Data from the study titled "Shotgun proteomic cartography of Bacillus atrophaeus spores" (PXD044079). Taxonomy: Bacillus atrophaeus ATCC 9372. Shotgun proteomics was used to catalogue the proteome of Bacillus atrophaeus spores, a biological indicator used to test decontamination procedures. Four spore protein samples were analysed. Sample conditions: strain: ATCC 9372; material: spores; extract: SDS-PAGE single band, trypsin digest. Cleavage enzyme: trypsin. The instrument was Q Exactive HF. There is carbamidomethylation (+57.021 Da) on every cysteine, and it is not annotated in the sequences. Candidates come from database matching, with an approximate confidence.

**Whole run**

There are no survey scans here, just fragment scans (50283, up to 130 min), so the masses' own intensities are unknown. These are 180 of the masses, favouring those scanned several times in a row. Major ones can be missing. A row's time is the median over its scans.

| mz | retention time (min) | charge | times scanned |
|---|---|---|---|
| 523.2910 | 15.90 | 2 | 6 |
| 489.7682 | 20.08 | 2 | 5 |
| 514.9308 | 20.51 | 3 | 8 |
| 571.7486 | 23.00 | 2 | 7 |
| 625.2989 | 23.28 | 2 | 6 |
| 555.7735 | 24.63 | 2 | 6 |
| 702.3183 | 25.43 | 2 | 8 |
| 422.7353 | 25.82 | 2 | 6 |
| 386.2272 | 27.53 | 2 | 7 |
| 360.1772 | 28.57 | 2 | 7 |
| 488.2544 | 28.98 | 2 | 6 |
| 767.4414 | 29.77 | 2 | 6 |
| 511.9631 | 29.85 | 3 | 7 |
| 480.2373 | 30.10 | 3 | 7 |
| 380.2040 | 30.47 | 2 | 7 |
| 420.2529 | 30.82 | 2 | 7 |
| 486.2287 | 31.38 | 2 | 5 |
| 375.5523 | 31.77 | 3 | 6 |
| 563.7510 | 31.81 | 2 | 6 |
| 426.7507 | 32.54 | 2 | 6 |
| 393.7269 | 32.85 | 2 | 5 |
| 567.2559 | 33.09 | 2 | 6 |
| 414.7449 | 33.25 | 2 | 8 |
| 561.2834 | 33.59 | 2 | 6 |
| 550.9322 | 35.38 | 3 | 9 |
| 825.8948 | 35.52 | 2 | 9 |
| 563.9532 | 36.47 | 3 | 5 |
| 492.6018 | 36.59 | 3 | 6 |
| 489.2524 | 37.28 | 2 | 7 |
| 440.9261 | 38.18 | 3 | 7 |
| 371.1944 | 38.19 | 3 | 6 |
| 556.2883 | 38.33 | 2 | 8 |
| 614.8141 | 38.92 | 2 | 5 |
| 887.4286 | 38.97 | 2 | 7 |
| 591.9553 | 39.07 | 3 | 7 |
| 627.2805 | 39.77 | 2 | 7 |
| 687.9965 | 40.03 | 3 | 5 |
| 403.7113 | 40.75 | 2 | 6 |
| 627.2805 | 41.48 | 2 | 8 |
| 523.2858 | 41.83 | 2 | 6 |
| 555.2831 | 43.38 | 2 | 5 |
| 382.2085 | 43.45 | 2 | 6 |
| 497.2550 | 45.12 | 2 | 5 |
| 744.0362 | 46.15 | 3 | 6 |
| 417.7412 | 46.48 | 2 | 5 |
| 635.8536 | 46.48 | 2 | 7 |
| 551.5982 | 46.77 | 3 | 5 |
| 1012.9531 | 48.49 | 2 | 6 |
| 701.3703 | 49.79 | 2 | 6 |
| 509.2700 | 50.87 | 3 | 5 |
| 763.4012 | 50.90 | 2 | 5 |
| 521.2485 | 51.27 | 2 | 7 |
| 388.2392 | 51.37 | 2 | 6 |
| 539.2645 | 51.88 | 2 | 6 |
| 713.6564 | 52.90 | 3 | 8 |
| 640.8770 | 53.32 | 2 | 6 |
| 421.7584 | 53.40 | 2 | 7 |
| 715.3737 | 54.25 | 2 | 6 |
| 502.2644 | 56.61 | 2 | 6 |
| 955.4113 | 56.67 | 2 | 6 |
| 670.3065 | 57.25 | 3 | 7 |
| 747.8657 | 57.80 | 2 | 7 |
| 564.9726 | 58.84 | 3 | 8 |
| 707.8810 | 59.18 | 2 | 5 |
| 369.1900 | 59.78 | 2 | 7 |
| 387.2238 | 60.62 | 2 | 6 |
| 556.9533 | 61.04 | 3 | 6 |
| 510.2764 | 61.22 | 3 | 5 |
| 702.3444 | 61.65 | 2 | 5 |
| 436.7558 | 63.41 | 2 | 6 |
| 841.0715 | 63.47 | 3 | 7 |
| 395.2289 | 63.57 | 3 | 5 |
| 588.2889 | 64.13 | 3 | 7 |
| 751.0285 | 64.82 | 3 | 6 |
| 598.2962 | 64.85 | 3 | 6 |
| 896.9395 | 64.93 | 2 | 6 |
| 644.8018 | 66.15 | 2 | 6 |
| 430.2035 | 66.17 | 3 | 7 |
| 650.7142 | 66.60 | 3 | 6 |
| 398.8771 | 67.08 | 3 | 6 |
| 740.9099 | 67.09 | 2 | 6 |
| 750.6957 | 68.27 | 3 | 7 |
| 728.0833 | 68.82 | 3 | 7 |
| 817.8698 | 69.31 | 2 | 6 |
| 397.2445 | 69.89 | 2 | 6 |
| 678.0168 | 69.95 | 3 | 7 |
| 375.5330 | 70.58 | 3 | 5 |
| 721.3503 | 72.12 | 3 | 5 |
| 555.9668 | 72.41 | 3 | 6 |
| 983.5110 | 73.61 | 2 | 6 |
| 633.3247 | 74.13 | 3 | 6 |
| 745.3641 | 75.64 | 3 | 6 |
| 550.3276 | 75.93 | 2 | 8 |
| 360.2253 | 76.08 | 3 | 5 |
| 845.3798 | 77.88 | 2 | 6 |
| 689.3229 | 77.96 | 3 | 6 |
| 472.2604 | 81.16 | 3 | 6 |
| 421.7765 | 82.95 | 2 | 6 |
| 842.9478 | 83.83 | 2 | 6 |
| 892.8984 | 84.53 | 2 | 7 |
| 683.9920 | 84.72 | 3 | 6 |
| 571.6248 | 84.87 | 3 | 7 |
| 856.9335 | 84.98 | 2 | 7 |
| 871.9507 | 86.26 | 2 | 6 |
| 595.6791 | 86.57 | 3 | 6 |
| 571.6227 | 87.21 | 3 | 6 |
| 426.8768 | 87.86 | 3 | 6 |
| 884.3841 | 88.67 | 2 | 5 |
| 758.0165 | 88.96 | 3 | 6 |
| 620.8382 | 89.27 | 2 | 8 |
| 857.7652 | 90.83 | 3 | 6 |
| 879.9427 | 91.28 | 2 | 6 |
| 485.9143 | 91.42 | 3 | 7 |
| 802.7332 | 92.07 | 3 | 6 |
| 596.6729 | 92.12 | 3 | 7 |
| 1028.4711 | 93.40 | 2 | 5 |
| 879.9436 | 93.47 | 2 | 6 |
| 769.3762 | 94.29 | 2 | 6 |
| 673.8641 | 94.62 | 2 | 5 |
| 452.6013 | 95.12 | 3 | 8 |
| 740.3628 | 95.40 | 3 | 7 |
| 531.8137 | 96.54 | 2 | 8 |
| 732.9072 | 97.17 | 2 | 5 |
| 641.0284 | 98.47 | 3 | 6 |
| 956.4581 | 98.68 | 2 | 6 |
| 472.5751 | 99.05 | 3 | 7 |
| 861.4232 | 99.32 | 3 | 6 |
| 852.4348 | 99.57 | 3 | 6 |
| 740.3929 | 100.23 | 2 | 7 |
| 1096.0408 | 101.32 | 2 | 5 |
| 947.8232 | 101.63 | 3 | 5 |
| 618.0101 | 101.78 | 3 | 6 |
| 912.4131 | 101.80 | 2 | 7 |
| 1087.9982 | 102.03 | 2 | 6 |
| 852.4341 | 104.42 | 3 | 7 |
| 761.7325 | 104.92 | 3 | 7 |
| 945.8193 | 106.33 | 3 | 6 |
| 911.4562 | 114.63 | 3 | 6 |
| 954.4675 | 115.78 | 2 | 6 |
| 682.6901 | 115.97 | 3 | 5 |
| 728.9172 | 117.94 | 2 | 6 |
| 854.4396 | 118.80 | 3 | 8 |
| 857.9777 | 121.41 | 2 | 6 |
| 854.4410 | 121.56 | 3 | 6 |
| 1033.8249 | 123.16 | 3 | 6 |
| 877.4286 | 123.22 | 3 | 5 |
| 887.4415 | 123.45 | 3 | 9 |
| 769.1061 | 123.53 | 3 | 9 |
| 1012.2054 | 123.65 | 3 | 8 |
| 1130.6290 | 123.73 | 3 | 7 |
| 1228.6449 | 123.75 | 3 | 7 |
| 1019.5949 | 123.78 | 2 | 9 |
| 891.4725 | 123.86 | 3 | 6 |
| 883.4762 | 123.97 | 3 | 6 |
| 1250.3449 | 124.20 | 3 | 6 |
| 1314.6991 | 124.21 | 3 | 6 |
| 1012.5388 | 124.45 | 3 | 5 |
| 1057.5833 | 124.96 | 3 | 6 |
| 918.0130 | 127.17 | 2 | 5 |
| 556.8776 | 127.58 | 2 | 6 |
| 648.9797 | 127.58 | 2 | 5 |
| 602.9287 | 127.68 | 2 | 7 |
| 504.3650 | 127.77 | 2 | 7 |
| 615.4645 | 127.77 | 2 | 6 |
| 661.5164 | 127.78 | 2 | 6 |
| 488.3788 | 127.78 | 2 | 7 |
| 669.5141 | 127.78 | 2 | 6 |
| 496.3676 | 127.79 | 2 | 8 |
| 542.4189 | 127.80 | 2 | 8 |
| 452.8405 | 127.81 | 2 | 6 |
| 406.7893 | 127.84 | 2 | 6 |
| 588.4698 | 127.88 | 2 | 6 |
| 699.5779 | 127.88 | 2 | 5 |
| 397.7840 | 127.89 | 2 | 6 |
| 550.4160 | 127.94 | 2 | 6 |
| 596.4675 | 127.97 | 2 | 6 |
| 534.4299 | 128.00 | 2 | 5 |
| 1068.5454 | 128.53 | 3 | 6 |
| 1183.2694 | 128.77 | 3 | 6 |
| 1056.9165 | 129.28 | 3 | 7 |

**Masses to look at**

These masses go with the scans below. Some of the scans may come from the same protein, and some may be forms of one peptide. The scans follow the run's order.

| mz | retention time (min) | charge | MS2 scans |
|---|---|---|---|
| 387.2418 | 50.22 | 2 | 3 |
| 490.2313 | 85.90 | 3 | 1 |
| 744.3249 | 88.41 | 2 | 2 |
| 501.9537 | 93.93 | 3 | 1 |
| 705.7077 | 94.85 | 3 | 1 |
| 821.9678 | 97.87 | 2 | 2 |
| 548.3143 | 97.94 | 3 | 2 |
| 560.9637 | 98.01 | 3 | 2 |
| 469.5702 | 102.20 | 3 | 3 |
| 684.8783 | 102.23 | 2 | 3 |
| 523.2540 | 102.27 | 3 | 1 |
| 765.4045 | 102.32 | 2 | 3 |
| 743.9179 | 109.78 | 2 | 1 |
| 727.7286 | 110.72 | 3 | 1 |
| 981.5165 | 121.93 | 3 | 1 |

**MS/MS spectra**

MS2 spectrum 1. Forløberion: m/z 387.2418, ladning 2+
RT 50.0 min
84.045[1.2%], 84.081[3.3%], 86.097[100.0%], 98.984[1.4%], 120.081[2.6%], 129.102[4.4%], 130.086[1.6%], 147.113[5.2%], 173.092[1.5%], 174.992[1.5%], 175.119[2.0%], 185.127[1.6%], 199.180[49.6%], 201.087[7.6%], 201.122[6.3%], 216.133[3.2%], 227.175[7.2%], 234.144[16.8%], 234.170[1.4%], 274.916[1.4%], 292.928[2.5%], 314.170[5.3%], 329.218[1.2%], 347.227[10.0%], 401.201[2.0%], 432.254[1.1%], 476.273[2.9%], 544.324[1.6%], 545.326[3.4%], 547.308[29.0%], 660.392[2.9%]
Proposed peptides:
  LIAELSK	almost certain, 99%
Peak annotations: Imm-L/I at 86.097, a2 at 199.180, y5 at 547.308, y2 at 234.144, y3 at 347.227, internal AE at 201.087, b2 at 227.175, internal LS at 201.122, internal IAE at 314.170, y1 at 147.113, y1-H2O at 129.102, Imm-K-NH3 at 84.081, y2-H2O at 216.133, y4 at 476.273, y6 at 660.392, internal AELS at 401.201, y1-NH3 at 130.086, internal IA at 185.127, internal AE-CO at 173.092, y3-H2O at 329.218, Imm-E-H2O at 84.045

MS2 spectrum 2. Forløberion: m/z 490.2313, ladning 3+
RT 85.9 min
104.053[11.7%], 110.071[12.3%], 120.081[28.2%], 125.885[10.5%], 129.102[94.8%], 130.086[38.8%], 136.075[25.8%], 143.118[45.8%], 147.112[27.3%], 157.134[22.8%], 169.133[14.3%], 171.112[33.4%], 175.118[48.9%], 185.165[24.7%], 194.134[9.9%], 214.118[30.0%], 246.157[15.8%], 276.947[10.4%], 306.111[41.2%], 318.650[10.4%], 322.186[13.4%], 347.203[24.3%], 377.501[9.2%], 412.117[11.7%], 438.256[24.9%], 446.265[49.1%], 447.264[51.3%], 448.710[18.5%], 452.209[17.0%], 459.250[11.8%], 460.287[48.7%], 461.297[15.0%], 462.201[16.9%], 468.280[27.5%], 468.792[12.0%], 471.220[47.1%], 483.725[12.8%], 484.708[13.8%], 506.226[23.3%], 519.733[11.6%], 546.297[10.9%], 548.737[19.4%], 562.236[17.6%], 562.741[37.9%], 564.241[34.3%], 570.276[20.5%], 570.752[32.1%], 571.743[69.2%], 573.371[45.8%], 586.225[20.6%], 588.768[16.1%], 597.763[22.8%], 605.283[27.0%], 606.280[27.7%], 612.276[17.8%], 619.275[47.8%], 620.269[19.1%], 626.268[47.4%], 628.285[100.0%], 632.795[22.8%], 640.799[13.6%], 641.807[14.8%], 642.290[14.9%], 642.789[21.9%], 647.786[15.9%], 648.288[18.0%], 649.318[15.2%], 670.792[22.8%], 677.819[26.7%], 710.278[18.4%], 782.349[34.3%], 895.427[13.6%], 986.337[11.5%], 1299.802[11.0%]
Proposed peptides:
  GGVIMDVVNAEQAK and a calcium ion in place of two protons (+37.947 Da), position not fixed by the fragments	highly likely, 90%
Peak annotations: y11^2+ at 628.285, y1-H2O at 129.102, y10^2+ at 571.743, y11-H2O^2+ at 619.275, y13^3+ at 471.220, y1-NH3 at 130.086, y10-H2O^2+ at 562.741, b3 at 214.118, y1 at 147.112, y12^2+ at 677.819, y9^2+ at 506.226, b7 at 710.278, Imm-M at 104.053

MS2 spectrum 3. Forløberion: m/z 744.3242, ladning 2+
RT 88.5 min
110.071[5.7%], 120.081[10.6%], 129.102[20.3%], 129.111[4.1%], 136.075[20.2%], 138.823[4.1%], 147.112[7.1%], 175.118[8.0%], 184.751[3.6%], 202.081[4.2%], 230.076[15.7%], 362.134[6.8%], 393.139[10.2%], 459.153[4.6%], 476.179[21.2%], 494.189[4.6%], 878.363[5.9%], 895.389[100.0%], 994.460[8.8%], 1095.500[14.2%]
Proposed peptides:
  NDYTVPFVCGCR	highly likely, 90%
Peak annotations: y7 at 895.389, b4-H2O at 476.179, Imm-Y at 136.075, b2 at 230.076, y9 at 1095.500, Imm-F at 120.081, b3 at 393.139, y8 at 994.460, y1 at 175.118, y7-NH3 at 878.363, b4 at 494.189, a2 at 202.081

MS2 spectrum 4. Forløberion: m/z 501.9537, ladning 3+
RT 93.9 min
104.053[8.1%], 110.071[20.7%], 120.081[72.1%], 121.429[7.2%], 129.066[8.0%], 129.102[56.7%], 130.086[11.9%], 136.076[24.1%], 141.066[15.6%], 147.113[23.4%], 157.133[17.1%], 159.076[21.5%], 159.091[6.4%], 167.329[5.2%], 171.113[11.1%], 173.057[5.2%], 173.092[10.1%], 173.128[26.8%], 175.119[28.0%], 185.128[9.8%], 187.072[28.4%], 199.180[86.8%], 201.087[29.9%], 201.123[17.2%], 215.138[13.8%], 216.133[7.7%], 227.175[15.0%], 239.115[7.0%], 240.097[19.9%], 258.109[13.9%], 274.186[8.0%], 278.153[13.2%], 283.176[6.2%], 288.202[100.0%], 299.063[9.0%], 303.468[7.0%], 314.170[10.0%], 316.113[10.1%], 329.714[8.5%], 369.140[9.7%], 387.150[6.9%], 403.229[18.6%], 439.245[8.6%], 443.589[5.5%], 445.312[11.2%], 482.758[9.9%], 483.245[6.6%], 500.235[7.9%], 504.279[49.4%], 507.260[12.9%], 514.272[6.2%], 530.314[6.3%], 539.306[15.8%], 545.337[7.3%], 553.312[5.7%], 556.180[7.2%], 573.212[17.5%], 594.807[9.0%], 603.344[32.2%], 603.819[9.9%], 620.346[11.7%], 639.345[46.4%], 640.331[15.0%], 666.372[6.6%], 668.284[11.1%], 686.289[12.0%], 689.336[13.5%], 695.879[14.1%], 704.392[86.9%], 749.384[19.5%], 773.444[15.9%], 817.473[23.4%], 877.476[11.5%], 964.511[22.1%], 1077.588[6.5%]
Relative to scan 1, the neutral mass is about 730.37 Da heavier. Shared peaks include that scan's b2 and y1. Moved by the same mass: scan 1's y2 to 964.511 (y9 here), y3 to 1077.588 (y10 here).
Proposed peptides:
  LIAELSKELGTAMK	almost certain, 99%
Peak annotations: a2 at 199.180, y1-H2O at 129.102, y12^2+ at 639.345, y1 at 147.113, y9 at 964.511, y7 at 749.384, y10^2+ at 539.306, b2 at 227.175, y13^2+ at 695.879, y2 at 278.153, y5 at 507.260, y1-NH3 at 130.086, y6 at 620.346, y8 at 877.476, internal IAE at 314.170, y9^2+ at 482.758, y11^2+ at 603.819, y11-H2O^2+ at 594.807, y8^2+ at 439.245, Imm-M at 104.053, y10 at 1077.588
Likely also present: GEEQEIITVTDLR [z=3] - y1 at 175.119, b2 at 187.072, y2 at 288.202, b3 at 316.113, y3 at 403.229, y4 at 504.279, b5 at 573.212, y5 at 603.344, y6 at 704.392, y7 at 817.473

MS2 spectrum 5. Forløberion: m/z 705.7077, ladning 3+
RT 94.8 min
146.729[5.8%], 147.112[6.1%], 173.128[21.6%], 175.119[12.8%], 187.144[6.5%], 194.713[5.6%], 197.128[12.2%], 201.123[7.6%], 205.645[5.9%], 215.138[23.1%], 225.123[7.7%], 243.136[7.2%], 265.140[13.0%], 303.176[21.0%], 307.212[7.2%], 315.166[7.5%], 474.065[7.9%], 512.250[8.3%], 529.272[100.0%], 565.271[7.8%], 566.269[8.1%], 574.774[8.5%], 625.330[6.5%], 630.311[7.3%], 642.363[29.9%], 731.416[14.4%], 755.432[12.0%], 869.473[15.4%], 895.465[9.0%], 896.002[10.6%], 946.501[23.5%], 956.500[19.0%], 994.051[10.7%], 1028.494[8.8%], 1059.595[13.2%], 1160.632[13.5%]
Proposed peptides:
  ELGTAM[Oxidation]KGIEISNLLPEQR	highly likely, 90%
Peak annotations: y4 at 529.272, y5 at 642.363, a2 at 215.138, internal IS-CO at 173.128, y2 at 303.176, y8 at 956.500, y7 at 869.473, y4^2+ at 265.140, y1 at 175.119, y6 at 755.432, b10-H2O at 1028.494, y4-NH3 at 512.250, b2-H2O at 225.123, internal IS at 201.123, internal ISN at 315.166, b2 at 243.136, y5-NH3 at 625.330

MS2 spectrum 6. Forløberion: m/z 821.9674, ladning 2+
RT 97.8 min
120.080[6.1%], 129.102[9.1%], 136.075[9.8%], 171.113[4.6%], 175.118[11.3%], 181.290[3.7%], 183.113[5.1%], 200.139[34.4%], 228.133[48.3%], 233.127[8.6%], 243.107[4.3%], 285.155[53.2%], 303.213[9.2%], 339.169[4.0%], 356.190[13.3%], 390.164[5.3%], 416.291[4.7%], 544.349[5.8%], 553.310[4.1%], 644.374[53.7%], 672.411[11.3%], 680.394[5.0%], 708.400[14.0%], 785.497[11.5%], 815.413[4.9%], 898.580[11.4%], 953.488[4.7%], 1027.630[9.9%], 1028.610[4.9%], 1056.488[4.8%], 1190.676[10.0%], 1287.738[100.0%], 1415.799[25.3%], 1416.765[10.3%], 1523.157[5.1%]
Proposed peptides:
  NLGAPYELLQQIKR	almost certain, 99%
Peak annotations: y10 at 1287.738, y10^2+ at 644.374, b3 at 285.155, b2 at 228.133, a2 at 200.139, y12 at 1415.799, y12^2+ at 708.400, b4 at 356.190, y6 at 785.497, y7 at 898.580, y5 at 672.411, y1 at 175.118, y9 at 1190.676, y8 at 1027.630, Imm-Y at 136.075, y2 at 303.213, y4 at 544.349, internal PYE at 390.164, y3 at 416.291, internal LG at 171.113, b4-NH3 at 339.169

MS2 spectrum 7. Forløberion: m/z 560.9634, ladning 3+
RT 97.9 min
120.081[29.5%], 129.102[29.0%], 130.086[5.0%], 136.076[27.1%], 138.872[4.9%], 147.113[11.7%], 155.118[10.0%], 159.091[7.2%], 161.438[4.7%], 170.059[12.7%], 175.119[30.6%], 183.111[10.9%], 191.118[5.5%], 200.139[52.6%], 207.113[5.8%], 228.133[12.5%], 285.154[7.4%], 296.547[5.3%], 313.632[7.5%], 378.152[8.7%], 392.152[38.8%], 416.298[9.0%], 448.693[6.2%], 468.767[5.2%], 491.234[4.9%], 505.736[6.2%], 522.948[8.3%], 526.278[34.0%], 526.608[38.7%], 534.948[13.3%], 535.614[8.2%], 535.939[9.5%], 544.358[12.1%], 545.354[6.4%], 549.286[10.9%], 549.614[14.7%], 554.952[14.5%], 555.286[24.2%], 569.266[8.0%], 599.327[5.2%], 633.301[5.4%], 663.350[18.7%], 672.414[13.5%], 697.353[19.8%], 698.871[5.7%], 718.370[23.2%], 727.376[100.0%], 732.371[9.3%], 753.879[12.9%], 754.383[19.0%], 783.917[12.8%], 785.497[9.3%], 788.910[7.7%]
Against scan 6, the neutral mass is about 37.95 Da heavier. The peaks in common include that scan's b2, b3, y1, y3, y4, y5 and y6. Moved by the same mass, divided by the ion's charge: that scan's y10^2+ to 663.350, y12^2+ to 727.376.
Proposed peptides:
  NLGAPYELLQQIKR + a calcium ion in place of two protons (+37.947 Da) (site open)	highly likely, 90%
Peak annotations: y12^2+ at 727.376, a2 at 200.139, y1 at 175.119, Imm-Y at 136.076, precursor-NH3^3+ at 555.286, y12-H2O^2+ at 718.370, b13^2+ isotope at 754.383, y10^2+ at 663.350, precursor-H2O^3+ at 554.952, y5 at 672.414, b13^2+ at 753.879, y13^2+ at 783.917, b2 at 228.133, y4 at 544.358, y6 at 785.497, y3 at 416.298, y13^3+ at 522.948, b3 at 285.154, y11^2+ at 698.871

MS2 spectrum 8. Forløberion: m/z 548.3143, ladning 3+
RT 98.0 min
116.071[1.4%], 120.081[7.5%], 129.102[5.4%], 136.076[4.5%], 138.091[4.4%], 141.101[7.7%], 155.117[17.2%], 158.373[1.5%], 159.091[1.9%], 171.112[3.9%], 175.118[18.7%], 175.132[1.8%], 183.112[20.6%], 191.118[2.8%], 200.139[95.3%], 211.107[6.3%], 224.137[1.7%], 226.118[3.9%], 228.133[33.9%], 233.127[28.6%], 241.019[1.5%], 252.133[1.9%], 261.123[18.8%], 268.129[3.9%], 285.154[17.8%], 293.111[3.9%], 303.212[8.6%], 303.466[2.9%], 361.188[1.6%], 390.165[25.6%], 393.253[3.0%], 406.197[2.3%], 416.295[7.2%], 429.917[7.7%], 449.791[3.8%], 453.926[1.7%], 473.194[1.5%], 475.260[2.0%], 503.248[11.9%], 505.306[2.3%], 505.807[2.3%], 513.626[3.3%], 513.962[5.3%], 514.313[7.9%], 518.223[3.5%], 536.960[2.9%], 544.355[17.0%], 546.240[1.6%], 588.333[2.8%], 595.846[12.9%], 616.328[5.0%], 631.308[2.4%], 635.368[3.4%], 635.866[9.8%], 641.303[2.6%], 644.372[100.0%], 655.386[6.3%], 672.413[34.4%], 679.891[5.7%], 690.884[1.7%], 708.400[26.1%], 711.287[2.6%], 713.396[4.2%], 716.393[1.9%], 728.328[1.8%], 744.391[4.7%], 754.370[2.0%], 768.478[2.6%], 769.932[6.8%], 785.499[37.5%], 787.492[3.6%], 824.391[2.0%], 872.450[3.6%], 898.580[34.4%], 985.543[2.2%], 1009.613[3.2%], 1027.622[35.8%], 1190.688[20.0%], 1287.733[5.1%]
Same neutral mass as scan 6, in a different charge state and at about the same time. Recurring here: that scan's y5, y6, y7, y8, y9, y10, y10^2+ and y12^2+.
Proposed peptides:
  NLGAPYELLQQIKR	almost certain, 99%
Peak annotations: y10^2+ at 644.372, a2 at 200.139, y6 at 785.499, y8 at 1027.622, y5 at 672.413, y7 at 898.580, b2 at 228.133, internal PY-CO at 233.127, y12^2+ at 708.400, internal PYE at 390.165, y9 at 1190.688, internal PY at 261.123, y1 at 175.118, b3 at 285.154, y4 at 544.355, y9^2+ at 595.846, internal PYEL at 503.248, y2 at 303.212, y8^2+ at 514.313, y3 at 416.295, y5-NH3 at 655.386, b2-NH3 at 211.107, y11^2+ at 679.891, y10 at 1287.733, internal PYELL at 616.328, internal PYELLQ at 744.391, Imm-Y at 136.076, internal GAP at 226.118, internal YE at 293.111, internal LG at 171.112, b3-NH3 at 268.129, y7^2+ at 449.791, y10-H2O^2+ at 635.368, y8-H2O at 1009.613, y6^2+ at 393.253, y8-H2O^2+ isotope at 505.807, y8-H2O^2+ at 505.306, internal YEL at 406.197, b7-NH3 at 728.328

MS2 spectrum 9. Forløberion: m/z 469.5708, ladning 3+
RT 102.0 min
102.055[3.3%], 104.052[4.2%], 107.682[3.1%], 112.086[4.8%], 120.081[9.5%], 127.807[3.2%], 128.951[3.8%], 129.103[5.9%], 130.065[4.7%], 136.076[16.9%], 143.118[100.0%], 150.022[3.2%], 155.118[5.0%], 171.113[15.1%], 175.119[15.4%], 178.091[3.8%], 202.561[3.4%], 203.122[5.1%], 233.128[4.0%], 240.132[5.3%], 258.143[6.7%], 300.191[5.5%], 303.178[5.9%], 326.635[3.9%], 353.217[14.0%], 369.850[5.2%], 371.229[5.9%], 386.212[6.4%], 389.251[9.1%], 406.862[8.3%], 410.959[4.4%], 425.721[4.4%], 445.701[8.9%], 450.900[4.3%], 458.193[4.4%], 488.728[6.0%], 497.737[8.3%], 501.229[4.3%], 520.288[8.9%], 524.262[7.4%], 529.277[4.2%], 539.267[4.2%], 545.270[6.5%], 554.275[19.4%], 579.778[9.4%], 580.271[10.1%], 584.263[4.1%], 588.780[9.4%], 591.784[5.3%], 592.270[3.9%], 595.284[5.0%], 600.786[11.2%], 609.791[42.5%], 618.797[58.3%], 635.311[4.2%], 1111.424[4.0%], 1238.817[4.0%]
Proposed peptides: no peptide assigned

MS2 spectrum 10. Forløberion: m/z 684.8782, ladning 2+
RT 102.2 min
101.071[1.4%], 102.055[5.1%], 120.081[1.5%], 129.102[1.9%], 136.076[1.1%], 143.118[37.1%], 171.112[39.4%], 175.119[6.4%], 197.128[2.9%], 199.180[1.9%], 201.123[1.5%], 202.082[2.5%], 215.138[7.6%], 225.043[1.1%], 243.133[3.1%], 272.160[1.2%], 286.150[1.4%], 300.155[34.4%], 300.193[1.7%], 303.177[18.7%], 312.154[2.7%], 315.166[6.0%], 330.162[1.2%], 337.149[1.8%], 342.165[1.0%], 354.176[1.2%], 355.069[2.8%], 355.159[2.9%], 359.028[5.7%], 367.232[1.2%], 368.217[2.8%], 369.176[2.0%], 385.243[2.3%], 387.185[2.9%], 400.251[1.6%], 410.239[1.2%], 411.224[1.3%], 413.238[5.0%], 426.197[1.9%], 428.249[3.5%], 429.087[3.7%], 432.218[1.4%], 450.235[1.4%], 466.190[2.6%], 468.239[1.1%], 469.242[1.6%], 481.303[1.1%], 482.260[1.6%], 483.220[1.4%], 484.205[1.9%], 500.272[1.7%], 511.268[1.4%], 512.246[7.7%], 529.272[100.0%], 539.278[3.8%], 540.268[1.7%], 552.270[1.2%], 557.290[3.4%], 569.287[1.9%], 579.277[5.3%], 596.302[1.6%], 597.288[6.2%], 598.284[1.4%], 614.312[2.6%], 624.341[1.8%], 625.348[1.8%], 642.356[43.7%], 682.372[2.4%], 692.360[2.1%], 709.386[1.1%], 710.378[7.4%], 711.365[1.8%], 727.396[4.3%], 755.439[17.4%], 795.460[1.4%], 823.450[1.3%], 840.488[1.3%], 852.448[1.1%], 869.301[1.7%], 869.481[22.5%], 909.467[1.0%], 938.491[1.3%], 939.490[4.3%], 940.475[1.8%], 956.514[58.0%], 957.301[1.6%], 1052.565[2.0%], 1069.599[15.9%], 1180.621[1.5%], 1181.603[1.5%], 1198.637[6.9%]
Compared with scan 5, the neutral mass is about 746.36 Da lighter. Recurring here: scan 5's y1, y2, y4, y5, y6, y7 and y8.
Proposed peptides:
  GIEISNLLPEQR	almost certain, 99%
Peak annotations: y4 at 529.272, y8 at 956.514, y5 at 642.356, b2 at 171.112, a2 at 143.118, b3 at 300.155, y7 at 869.481, y2 at 303.177, y6 at 755.439, y9 at 1069.599, y4-NH3 at 512.246, internal IE-CO at 215.138, y10 at 1198.637, y1 at 175.119, b6-NH3 at 597.288, internal ISN at 315.166, Imm-E at 102.055, b4 at 413.238, b7 at 727.396, y8-NH3 at 939.490, internal ISNL at 428.249, internal IE at 243.133, internal PEQ at 355.159, b6 at 614.312, internal SN at 202.082, a4 at 385.243, y9-NH3 at 1052.565, internal PEQ-H2O at 337.149, y5-H2O at 624.341, b5 at 500.272, b5-H2O at 482.260, b6-H2O at 596.302, y10-NH3 at 1181.603, y10-H2O at 1180.621, internal IS at 201.123, y2-NH3 at 286.150, Imm-Q at 101.071, y3 at 432.218, b8 at 840.488, b8-NH3 at 823.450, a3 at 272.160, y7-NH3 at 852.448, b7-H2O at 709.386

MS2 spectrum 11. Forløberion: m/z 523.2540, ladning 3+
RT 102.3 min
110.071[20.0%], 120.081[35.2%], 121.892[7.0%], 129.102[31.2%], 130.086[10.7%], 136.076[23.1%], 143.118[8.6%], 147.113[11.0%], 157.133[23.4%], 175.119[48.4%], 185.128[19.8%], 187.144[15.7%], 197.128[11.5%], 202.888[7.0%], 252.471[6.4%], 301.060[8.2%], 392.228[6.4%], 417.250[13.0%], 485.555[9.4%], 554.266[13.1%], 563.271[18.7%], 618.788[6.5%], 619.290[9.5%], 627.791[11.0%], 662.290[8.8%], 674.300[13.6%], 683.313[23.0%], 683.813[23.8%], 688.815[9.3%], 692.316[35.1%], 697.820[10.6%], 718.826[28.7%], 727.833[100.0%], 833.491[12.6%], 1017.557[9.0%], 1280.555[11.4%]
Proposed peptides:
  IAEEAGAVAVMALER + a calcium ion in place of two protons (+37.947 Da) (site open)	less likely, 35%
Peak annotations: y14^2+ at 727.833, y1 at 175.119, y13^2+ at 692.316, y14-H2O^2+ at 718.826, y13-H2O^2+ isotope at 683.813, a2 at 157.133, y13-H2O^2+ at 683.313, b2 at 185.128, y11^2+ at 563.271, y11-H2O^2+ at 554.266, y12^2+ at 627.791, y12-H2O^2+ isotope at 619.290, y14^3+ at 485.555, y12-H2O^2+ at 618.788

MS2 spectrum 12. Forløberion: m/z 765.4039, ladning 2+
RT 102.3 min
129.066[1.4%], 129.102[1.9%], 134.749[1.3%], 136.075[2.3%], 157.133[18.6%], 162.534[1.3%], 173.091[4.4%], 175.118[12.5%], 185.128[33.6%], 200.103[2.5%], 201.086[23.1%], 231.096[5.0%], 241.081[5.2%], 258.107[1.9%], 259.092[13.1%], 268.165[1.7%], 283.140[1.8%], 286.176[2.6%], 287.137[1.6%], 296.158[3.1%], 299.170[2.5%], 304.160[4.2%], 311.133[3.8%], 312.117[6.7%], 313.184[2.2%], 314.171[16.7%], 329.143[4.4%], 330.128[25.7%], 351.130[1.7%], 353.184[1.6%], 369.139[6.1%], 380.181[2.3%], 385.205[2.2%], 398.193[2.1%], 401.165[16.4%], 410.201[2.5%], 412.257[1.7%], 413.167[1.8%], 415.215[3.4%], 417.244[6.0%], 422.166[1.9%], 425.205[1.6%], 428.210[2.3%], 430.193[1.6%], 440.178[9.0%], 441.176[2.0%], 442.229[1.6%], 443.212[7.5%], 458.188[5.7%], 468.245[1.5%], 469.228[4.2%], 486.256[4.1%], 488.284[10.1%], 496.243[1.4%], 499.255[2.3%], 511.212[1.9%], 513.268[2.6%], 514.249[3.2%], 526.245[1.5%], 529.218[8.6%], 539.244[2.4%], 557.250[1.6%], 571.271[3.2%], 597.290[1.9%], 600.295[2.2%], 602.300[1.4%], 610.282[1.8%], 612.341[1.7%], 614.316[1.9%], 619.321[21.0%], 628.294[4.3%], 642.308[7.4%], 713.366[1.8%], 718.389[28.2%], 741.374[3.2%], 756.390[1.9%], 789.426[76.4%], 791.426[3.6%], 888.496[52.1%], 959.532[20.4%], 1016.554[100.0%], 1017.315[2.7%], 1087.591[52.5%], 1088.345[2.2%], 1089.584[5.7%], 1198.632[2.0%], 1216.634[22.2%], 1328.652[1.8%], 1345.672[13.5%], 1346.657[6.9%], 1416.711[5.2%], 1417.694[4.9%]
Proposed peptides:
  IAEEAGAVAVMALER	almost certain, 99%
Peak annotations: y10 at 1016.554, y7 at 789.426, y11 at 1087.591, y8 at 888.496, b2 at 185.128, y6 at 718.389, internal AEE at 330.128, internal AE at 201.086, y12 at 1216.634, y5 at 619.321, y9 at 959.532, a2 at 157.133, b3 at 314.171, internal AEEA at 401.165, y13 at 1345.672, internal EE at 259.092, y1 at 175.118, y4 at 488.284, b4 at 443.212, b7 at 642.308, internal AEE-H2O at 312.117, y3 at 417.244, y14 at 1416.711, internal EE-H2O at 241.081, internal EE-CO at 231.096, internal AE-CO at 173.091, internal EAGA at 329.143, y2 at 304.160, a5 at 486.256, a4 at 415.215, b6 at 571.271, b8 at 741.374, b5 at 514.249, b3-H2O at 296.158, a3 at 286.176, internal AGA at 200.103, internal AGAV at 299.170, y12-H2O at 1198.632, internal EAG at 258.107, precursor-H2O^2+ at 756.390, a7 at 614.316, y13-NH3 at 1328.652, b4-H2O at 425.205, y2-NH3 at 287.137, b5-H2O at 496.243, y5-NH3 at 602.300, internal AG at 129.066

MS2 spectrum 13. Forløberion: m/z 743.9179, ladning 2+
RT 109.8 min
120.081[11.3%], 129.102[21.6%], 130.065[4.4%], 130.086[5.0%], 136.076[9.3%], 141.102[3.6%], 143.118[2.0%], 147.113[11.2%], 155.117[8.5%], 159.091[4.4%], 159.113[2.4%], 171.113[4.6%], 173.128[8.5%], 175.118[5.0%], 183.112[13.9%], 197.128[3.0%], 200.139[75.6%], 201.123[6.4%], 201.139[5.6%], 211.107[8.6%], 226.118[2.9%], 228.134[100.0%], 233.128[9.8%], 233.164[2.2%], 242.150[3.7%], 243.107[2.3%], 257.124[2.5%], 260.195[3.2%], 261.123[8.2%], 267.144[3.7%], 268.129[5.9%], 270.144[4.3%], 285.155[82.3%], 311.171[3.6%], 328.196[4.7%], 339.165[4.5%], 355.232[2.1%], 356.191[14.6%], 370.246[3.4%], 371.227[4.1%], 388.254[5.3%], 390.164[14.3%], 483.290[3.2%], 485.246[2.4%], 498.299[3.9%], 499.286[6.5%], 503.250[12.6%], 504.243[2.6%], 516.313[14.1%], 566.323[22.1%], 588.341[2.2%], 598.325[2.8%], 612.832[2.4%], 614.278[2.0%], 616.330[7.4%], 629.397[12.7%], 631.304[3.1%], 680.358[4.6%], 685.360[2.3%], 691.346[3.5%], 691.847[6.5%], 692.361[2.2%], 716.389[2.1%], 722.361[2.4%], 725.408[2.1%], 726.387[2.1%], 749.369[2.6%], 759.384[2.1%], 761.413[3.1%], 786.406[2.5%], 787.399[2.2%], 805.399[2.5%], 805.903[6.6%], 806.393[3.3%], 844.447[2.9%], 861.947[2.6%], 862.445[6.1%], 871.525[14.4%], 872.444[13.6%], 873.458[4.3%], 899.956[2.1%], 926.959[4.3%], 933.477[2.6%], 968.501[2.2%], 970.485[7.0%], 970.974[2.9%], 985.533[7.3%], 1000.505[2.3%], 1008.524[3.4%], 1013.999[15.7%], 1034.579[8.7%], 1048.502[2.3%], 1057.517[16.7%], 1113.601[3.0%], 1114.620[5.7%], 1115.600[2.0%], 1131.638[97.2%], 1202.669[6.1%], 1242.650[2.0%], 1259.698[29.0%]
Against scan 6, the neutral mass is about 156.10 Da lighter. Recurring here: scan 6's b2, b3 and b4. Moved by the same mass: that scan's y2 to 147.113 (y1 here), y3 to 260.195 (y2 here), y4 to 388.254 (y3 here), y5 to 516.313 (y4 here), y6 to 629.397 (y5 here).
Proposed peptides:
  NLGAPYELLQQIK	almost certain, 99%
Peak annotations: b2 at 228.134, y9 at 1131.638, b3 at 285.155, a2 at 200.139, y11 at 1259.698, y9^2+ at 566.323, y1-H2O at 129.102, b4 at 356.191, y7 at 871.525, internal PYE at 390.164, y4 at 516.313, y5 at 629.397, internal PYEL at 503.250, y1 at 147.113, internal PY-CO at 233.128, Imm-Y at 136.076, y8 at 1034.579, b2-NH3 at 211.107, internal PY at 261.123, internal PYELL at 616.330, y4-NH3 at 499.286, y10 at 1202.669, b3-NH3 at 268.129, y9-NH3 at 1114.620, y3 at 388.254, y1-NH3 at 130.086, a4 at 328.196, internal LG at 171.113, b4-NH3 at 339.165, y3-NH3 at 371.227, y4-H2O at 498.299, b3-H2O at 267.144, internal LQ at 242.150, y3-H2O at 370.246, internal LLQQ at 483.290, y2 at 260.195, internal GAP at 226.118, internal QQ at 257.124, internal LLQ at 355.232, internal LG-CO at 143.118

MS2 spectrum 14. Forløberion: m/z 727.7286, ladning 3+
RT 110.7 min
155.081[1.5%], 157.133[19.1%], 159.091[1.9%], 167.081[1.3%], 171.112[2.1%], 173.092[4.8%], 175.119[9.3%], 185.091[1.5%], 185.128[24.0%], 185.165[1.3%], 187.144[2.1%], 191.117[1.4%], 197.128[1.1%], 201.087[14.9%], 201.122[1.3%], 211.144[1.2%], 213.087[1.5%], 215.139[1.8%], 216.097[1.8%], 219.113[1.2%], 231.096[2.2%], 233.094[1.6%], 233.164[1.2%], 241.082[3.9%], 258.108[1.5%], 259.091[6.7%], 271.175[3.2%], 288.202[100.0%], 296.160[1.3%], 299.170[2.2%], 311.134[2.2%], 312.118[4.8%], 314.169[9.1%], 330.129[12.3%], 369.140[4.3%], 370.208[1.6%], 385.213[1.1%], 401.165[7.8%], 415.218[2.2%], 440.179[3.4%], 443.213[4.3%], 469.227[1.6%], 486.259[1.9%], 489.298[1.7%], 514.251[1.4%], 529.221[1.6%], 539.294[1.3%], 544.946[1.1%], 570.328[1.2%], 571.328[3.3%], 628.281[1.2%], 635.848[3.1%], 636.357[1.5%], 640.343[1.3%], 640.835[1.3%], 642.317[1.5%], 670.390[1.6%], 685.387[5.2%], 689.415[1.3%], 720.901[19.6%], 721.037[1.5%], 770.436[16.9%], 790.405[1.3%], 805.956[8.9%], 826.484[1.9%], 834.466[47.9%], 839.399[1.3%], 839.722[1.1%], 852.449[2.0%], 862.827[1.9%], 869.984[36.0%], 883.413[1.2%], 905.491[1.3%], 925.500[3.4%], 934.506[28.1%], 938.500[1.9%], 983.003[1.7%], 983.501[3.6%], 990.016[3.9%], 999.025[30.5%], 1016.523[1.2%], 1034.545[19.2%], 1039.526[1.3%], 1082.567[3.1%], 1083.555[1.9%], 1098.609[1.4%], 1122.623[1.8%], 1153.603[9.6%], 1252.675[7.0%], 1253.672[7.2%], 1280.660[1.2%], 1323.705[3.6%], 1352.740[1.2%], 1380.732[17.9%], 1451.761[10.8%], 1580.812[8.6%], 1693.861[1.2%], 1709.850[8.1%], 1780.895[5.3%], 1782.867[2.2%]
Compared with scan 12, the neutral mass is about 651.37 Da heavier. Shared peaks include scan 12's b2, b3, b4, b5 and y1.
Proposed peptides:
  IAEEAGAVAVMALERVPADIR	almost certain, 99%
Peak annotations: y2 at 288.202, y16^2+ at 834.466, y17^2+ at 869.984, y19^2+ at 999.025, y18^2+ at 934.506, b2 at 185.128, y13^2+ at 720.901, y20^2+ at 1034.545, a2 at 157.133, y14^2+ at 770.436, internal AE at 201.087, internal AEE at 330.129, y1 at 175.119, b3 at 314.169, y15^2+ at 805.956, internal AEEA at 401.165, y11-NH3 at 1253.672, y11-H2O at 1252.675, internal EE at 259.091, y12^2+ at 685.387, internal AE-CO at 173.092, internal AEE-H2O at 312.118, b4 at 443.213, y19-H2O^2+ at 990.016, internal EE-H2O at 241.082, y18-H2O^2+ at 925.500, y2-NH3 at 271.175, y11^2+ at 635.848, internal EE-CO at 231.096, internal AGAV at 299.170, a4 at 415.218, internal AV at 171.112, y8-NH3 at 938.500, y7 at 826.484, y10-NH3 at 1122.623, y6 at 670.390, internal EAG at 258.108, b5 at 514.251, b3-H2O at 296.160, y12-NH3 at 1352.740, y10^2+ at 570.328, internal VP at 197.128

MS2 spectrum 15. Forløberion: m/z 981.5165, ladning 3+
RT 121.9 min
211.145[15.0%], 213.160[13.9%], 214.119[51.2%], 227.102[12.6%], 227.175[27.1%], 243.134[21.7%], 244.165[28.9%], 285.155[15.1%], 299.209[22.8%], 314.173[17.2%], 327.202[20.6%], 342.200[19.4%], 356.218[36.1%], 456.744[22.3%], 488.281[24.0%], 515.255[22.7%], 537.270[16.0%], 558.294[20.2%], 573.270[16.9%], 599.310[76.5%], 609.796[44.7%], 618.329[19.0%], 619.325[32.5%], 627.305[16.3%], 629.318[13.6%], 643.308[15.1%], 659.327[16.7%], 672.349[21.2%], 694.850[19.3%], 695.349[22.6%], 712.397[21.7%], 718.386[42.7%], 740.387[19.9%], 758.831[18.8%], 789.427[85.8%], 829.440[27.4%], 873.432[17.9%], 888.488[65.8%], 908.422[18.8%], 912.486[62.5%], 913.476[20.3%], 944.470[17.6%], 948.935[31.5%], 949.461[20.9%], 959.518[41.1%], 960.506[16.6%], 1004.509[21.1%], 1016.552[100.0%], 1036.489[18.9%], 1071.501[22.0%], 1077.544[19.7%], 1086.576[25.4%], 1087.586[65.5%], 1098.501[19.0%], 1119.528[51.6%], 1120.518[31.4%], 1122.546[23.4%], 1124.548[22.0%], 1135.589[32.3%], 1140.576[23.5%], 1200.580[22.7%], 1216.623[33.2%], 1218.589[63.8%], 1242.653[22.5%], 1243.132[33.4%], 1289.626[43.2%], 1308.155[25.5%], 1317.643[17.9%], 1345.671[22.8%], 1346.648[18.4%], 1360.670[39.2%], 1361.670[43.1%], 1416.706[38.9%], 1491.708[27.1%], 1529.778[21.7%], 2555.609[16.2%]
Proposed peptides:
  GGVIMDVVNAEQAKIAEEAGAVAVMALER with an M+1 precursor	highly likely, 90%
Peak annotations: y10 at 1016.552, y7 at 789.427, y8 at 888.488, y11 at 1087.586, b3 at 214.119, y6 at 718.386, y9 at 959.518, y14 at 1416.706, y12 at 1216.623, y5 at 619.325, y22^2+ at 1135.589, y16^2+ at 829.440, y25^2+ at 1308.155, y4 at 488.281, y13 at 1345.671, y24^2+ at 1242.653, y15 at 1529.778, b7 at 672.349, b4 at 327.202, y21-NH3^2+ at 1077.544, b6 at 573.270, internal VNA at 285.155

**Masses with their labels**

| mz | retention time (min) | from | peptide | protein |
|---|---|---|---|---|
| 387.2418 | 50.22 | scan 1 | LIAELSK | pdxS |
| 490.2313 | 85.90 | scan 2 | GGVIMDVVNAEQAK, carrying a calcium ion in place of two protons (+37.947 Da) at an undetermined site | pdxS |
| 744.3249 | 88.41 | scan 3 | NDYTVPFVCGCR | pdxS |
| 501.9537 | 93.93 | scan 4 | LIAELSKELGTAMK | pdxS |
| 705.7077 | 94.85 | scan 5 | ELGTAM[Oxidation]KGIEISNLLPEQR | pdxS |
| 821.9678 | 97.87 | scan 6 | NLGAPYELLQQIKR | pdxS |
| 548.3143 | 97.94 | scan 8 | NLGAPYELLQQIKR | pdxS |
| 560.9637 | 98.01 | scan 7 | NLGAPYELLQQIKR with a calcium ion in place of two protons (+37.947 Da) (unlocalised) | pdxS |
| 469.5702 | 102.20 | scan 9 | unknown | - |
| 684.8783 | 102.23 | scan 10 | GIEISNLLPEQR | pdxS |
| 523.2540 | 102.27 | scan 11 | IAEEAGAVAVMALER with a calcium ion in place of two protons (+37.947 Da) (unlocalised) (only a guess) | pdxS, if the peptide is right |
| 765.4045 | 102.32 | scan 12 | IAEEAGAVAVMALER | pdxS |
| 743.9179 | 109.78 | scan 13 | NLGAPYELLQQIK | pdxS |
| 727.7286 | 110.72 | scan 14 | IAEEAGAVAVMALERVPADIR | pdxS |
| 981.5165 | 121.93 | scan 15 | GGVIMDVVNAEQAKIAEEAGAVAVMALER with an M+1 precursor | pdxS |

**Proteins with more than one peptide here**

- Scans 1, 2, 3, 4, 5, 6, 7, 8, 10, 12, 13, 14 and 15: 11 peptides of Pyridoxal 5'-phosphate synthase subunit PdxS (pdxS, A0ABN3ZF65). These scans cover residues 19-53, 119-130, 188-201 and 263-288 of its 294 residues. Scan 11 may belong here too.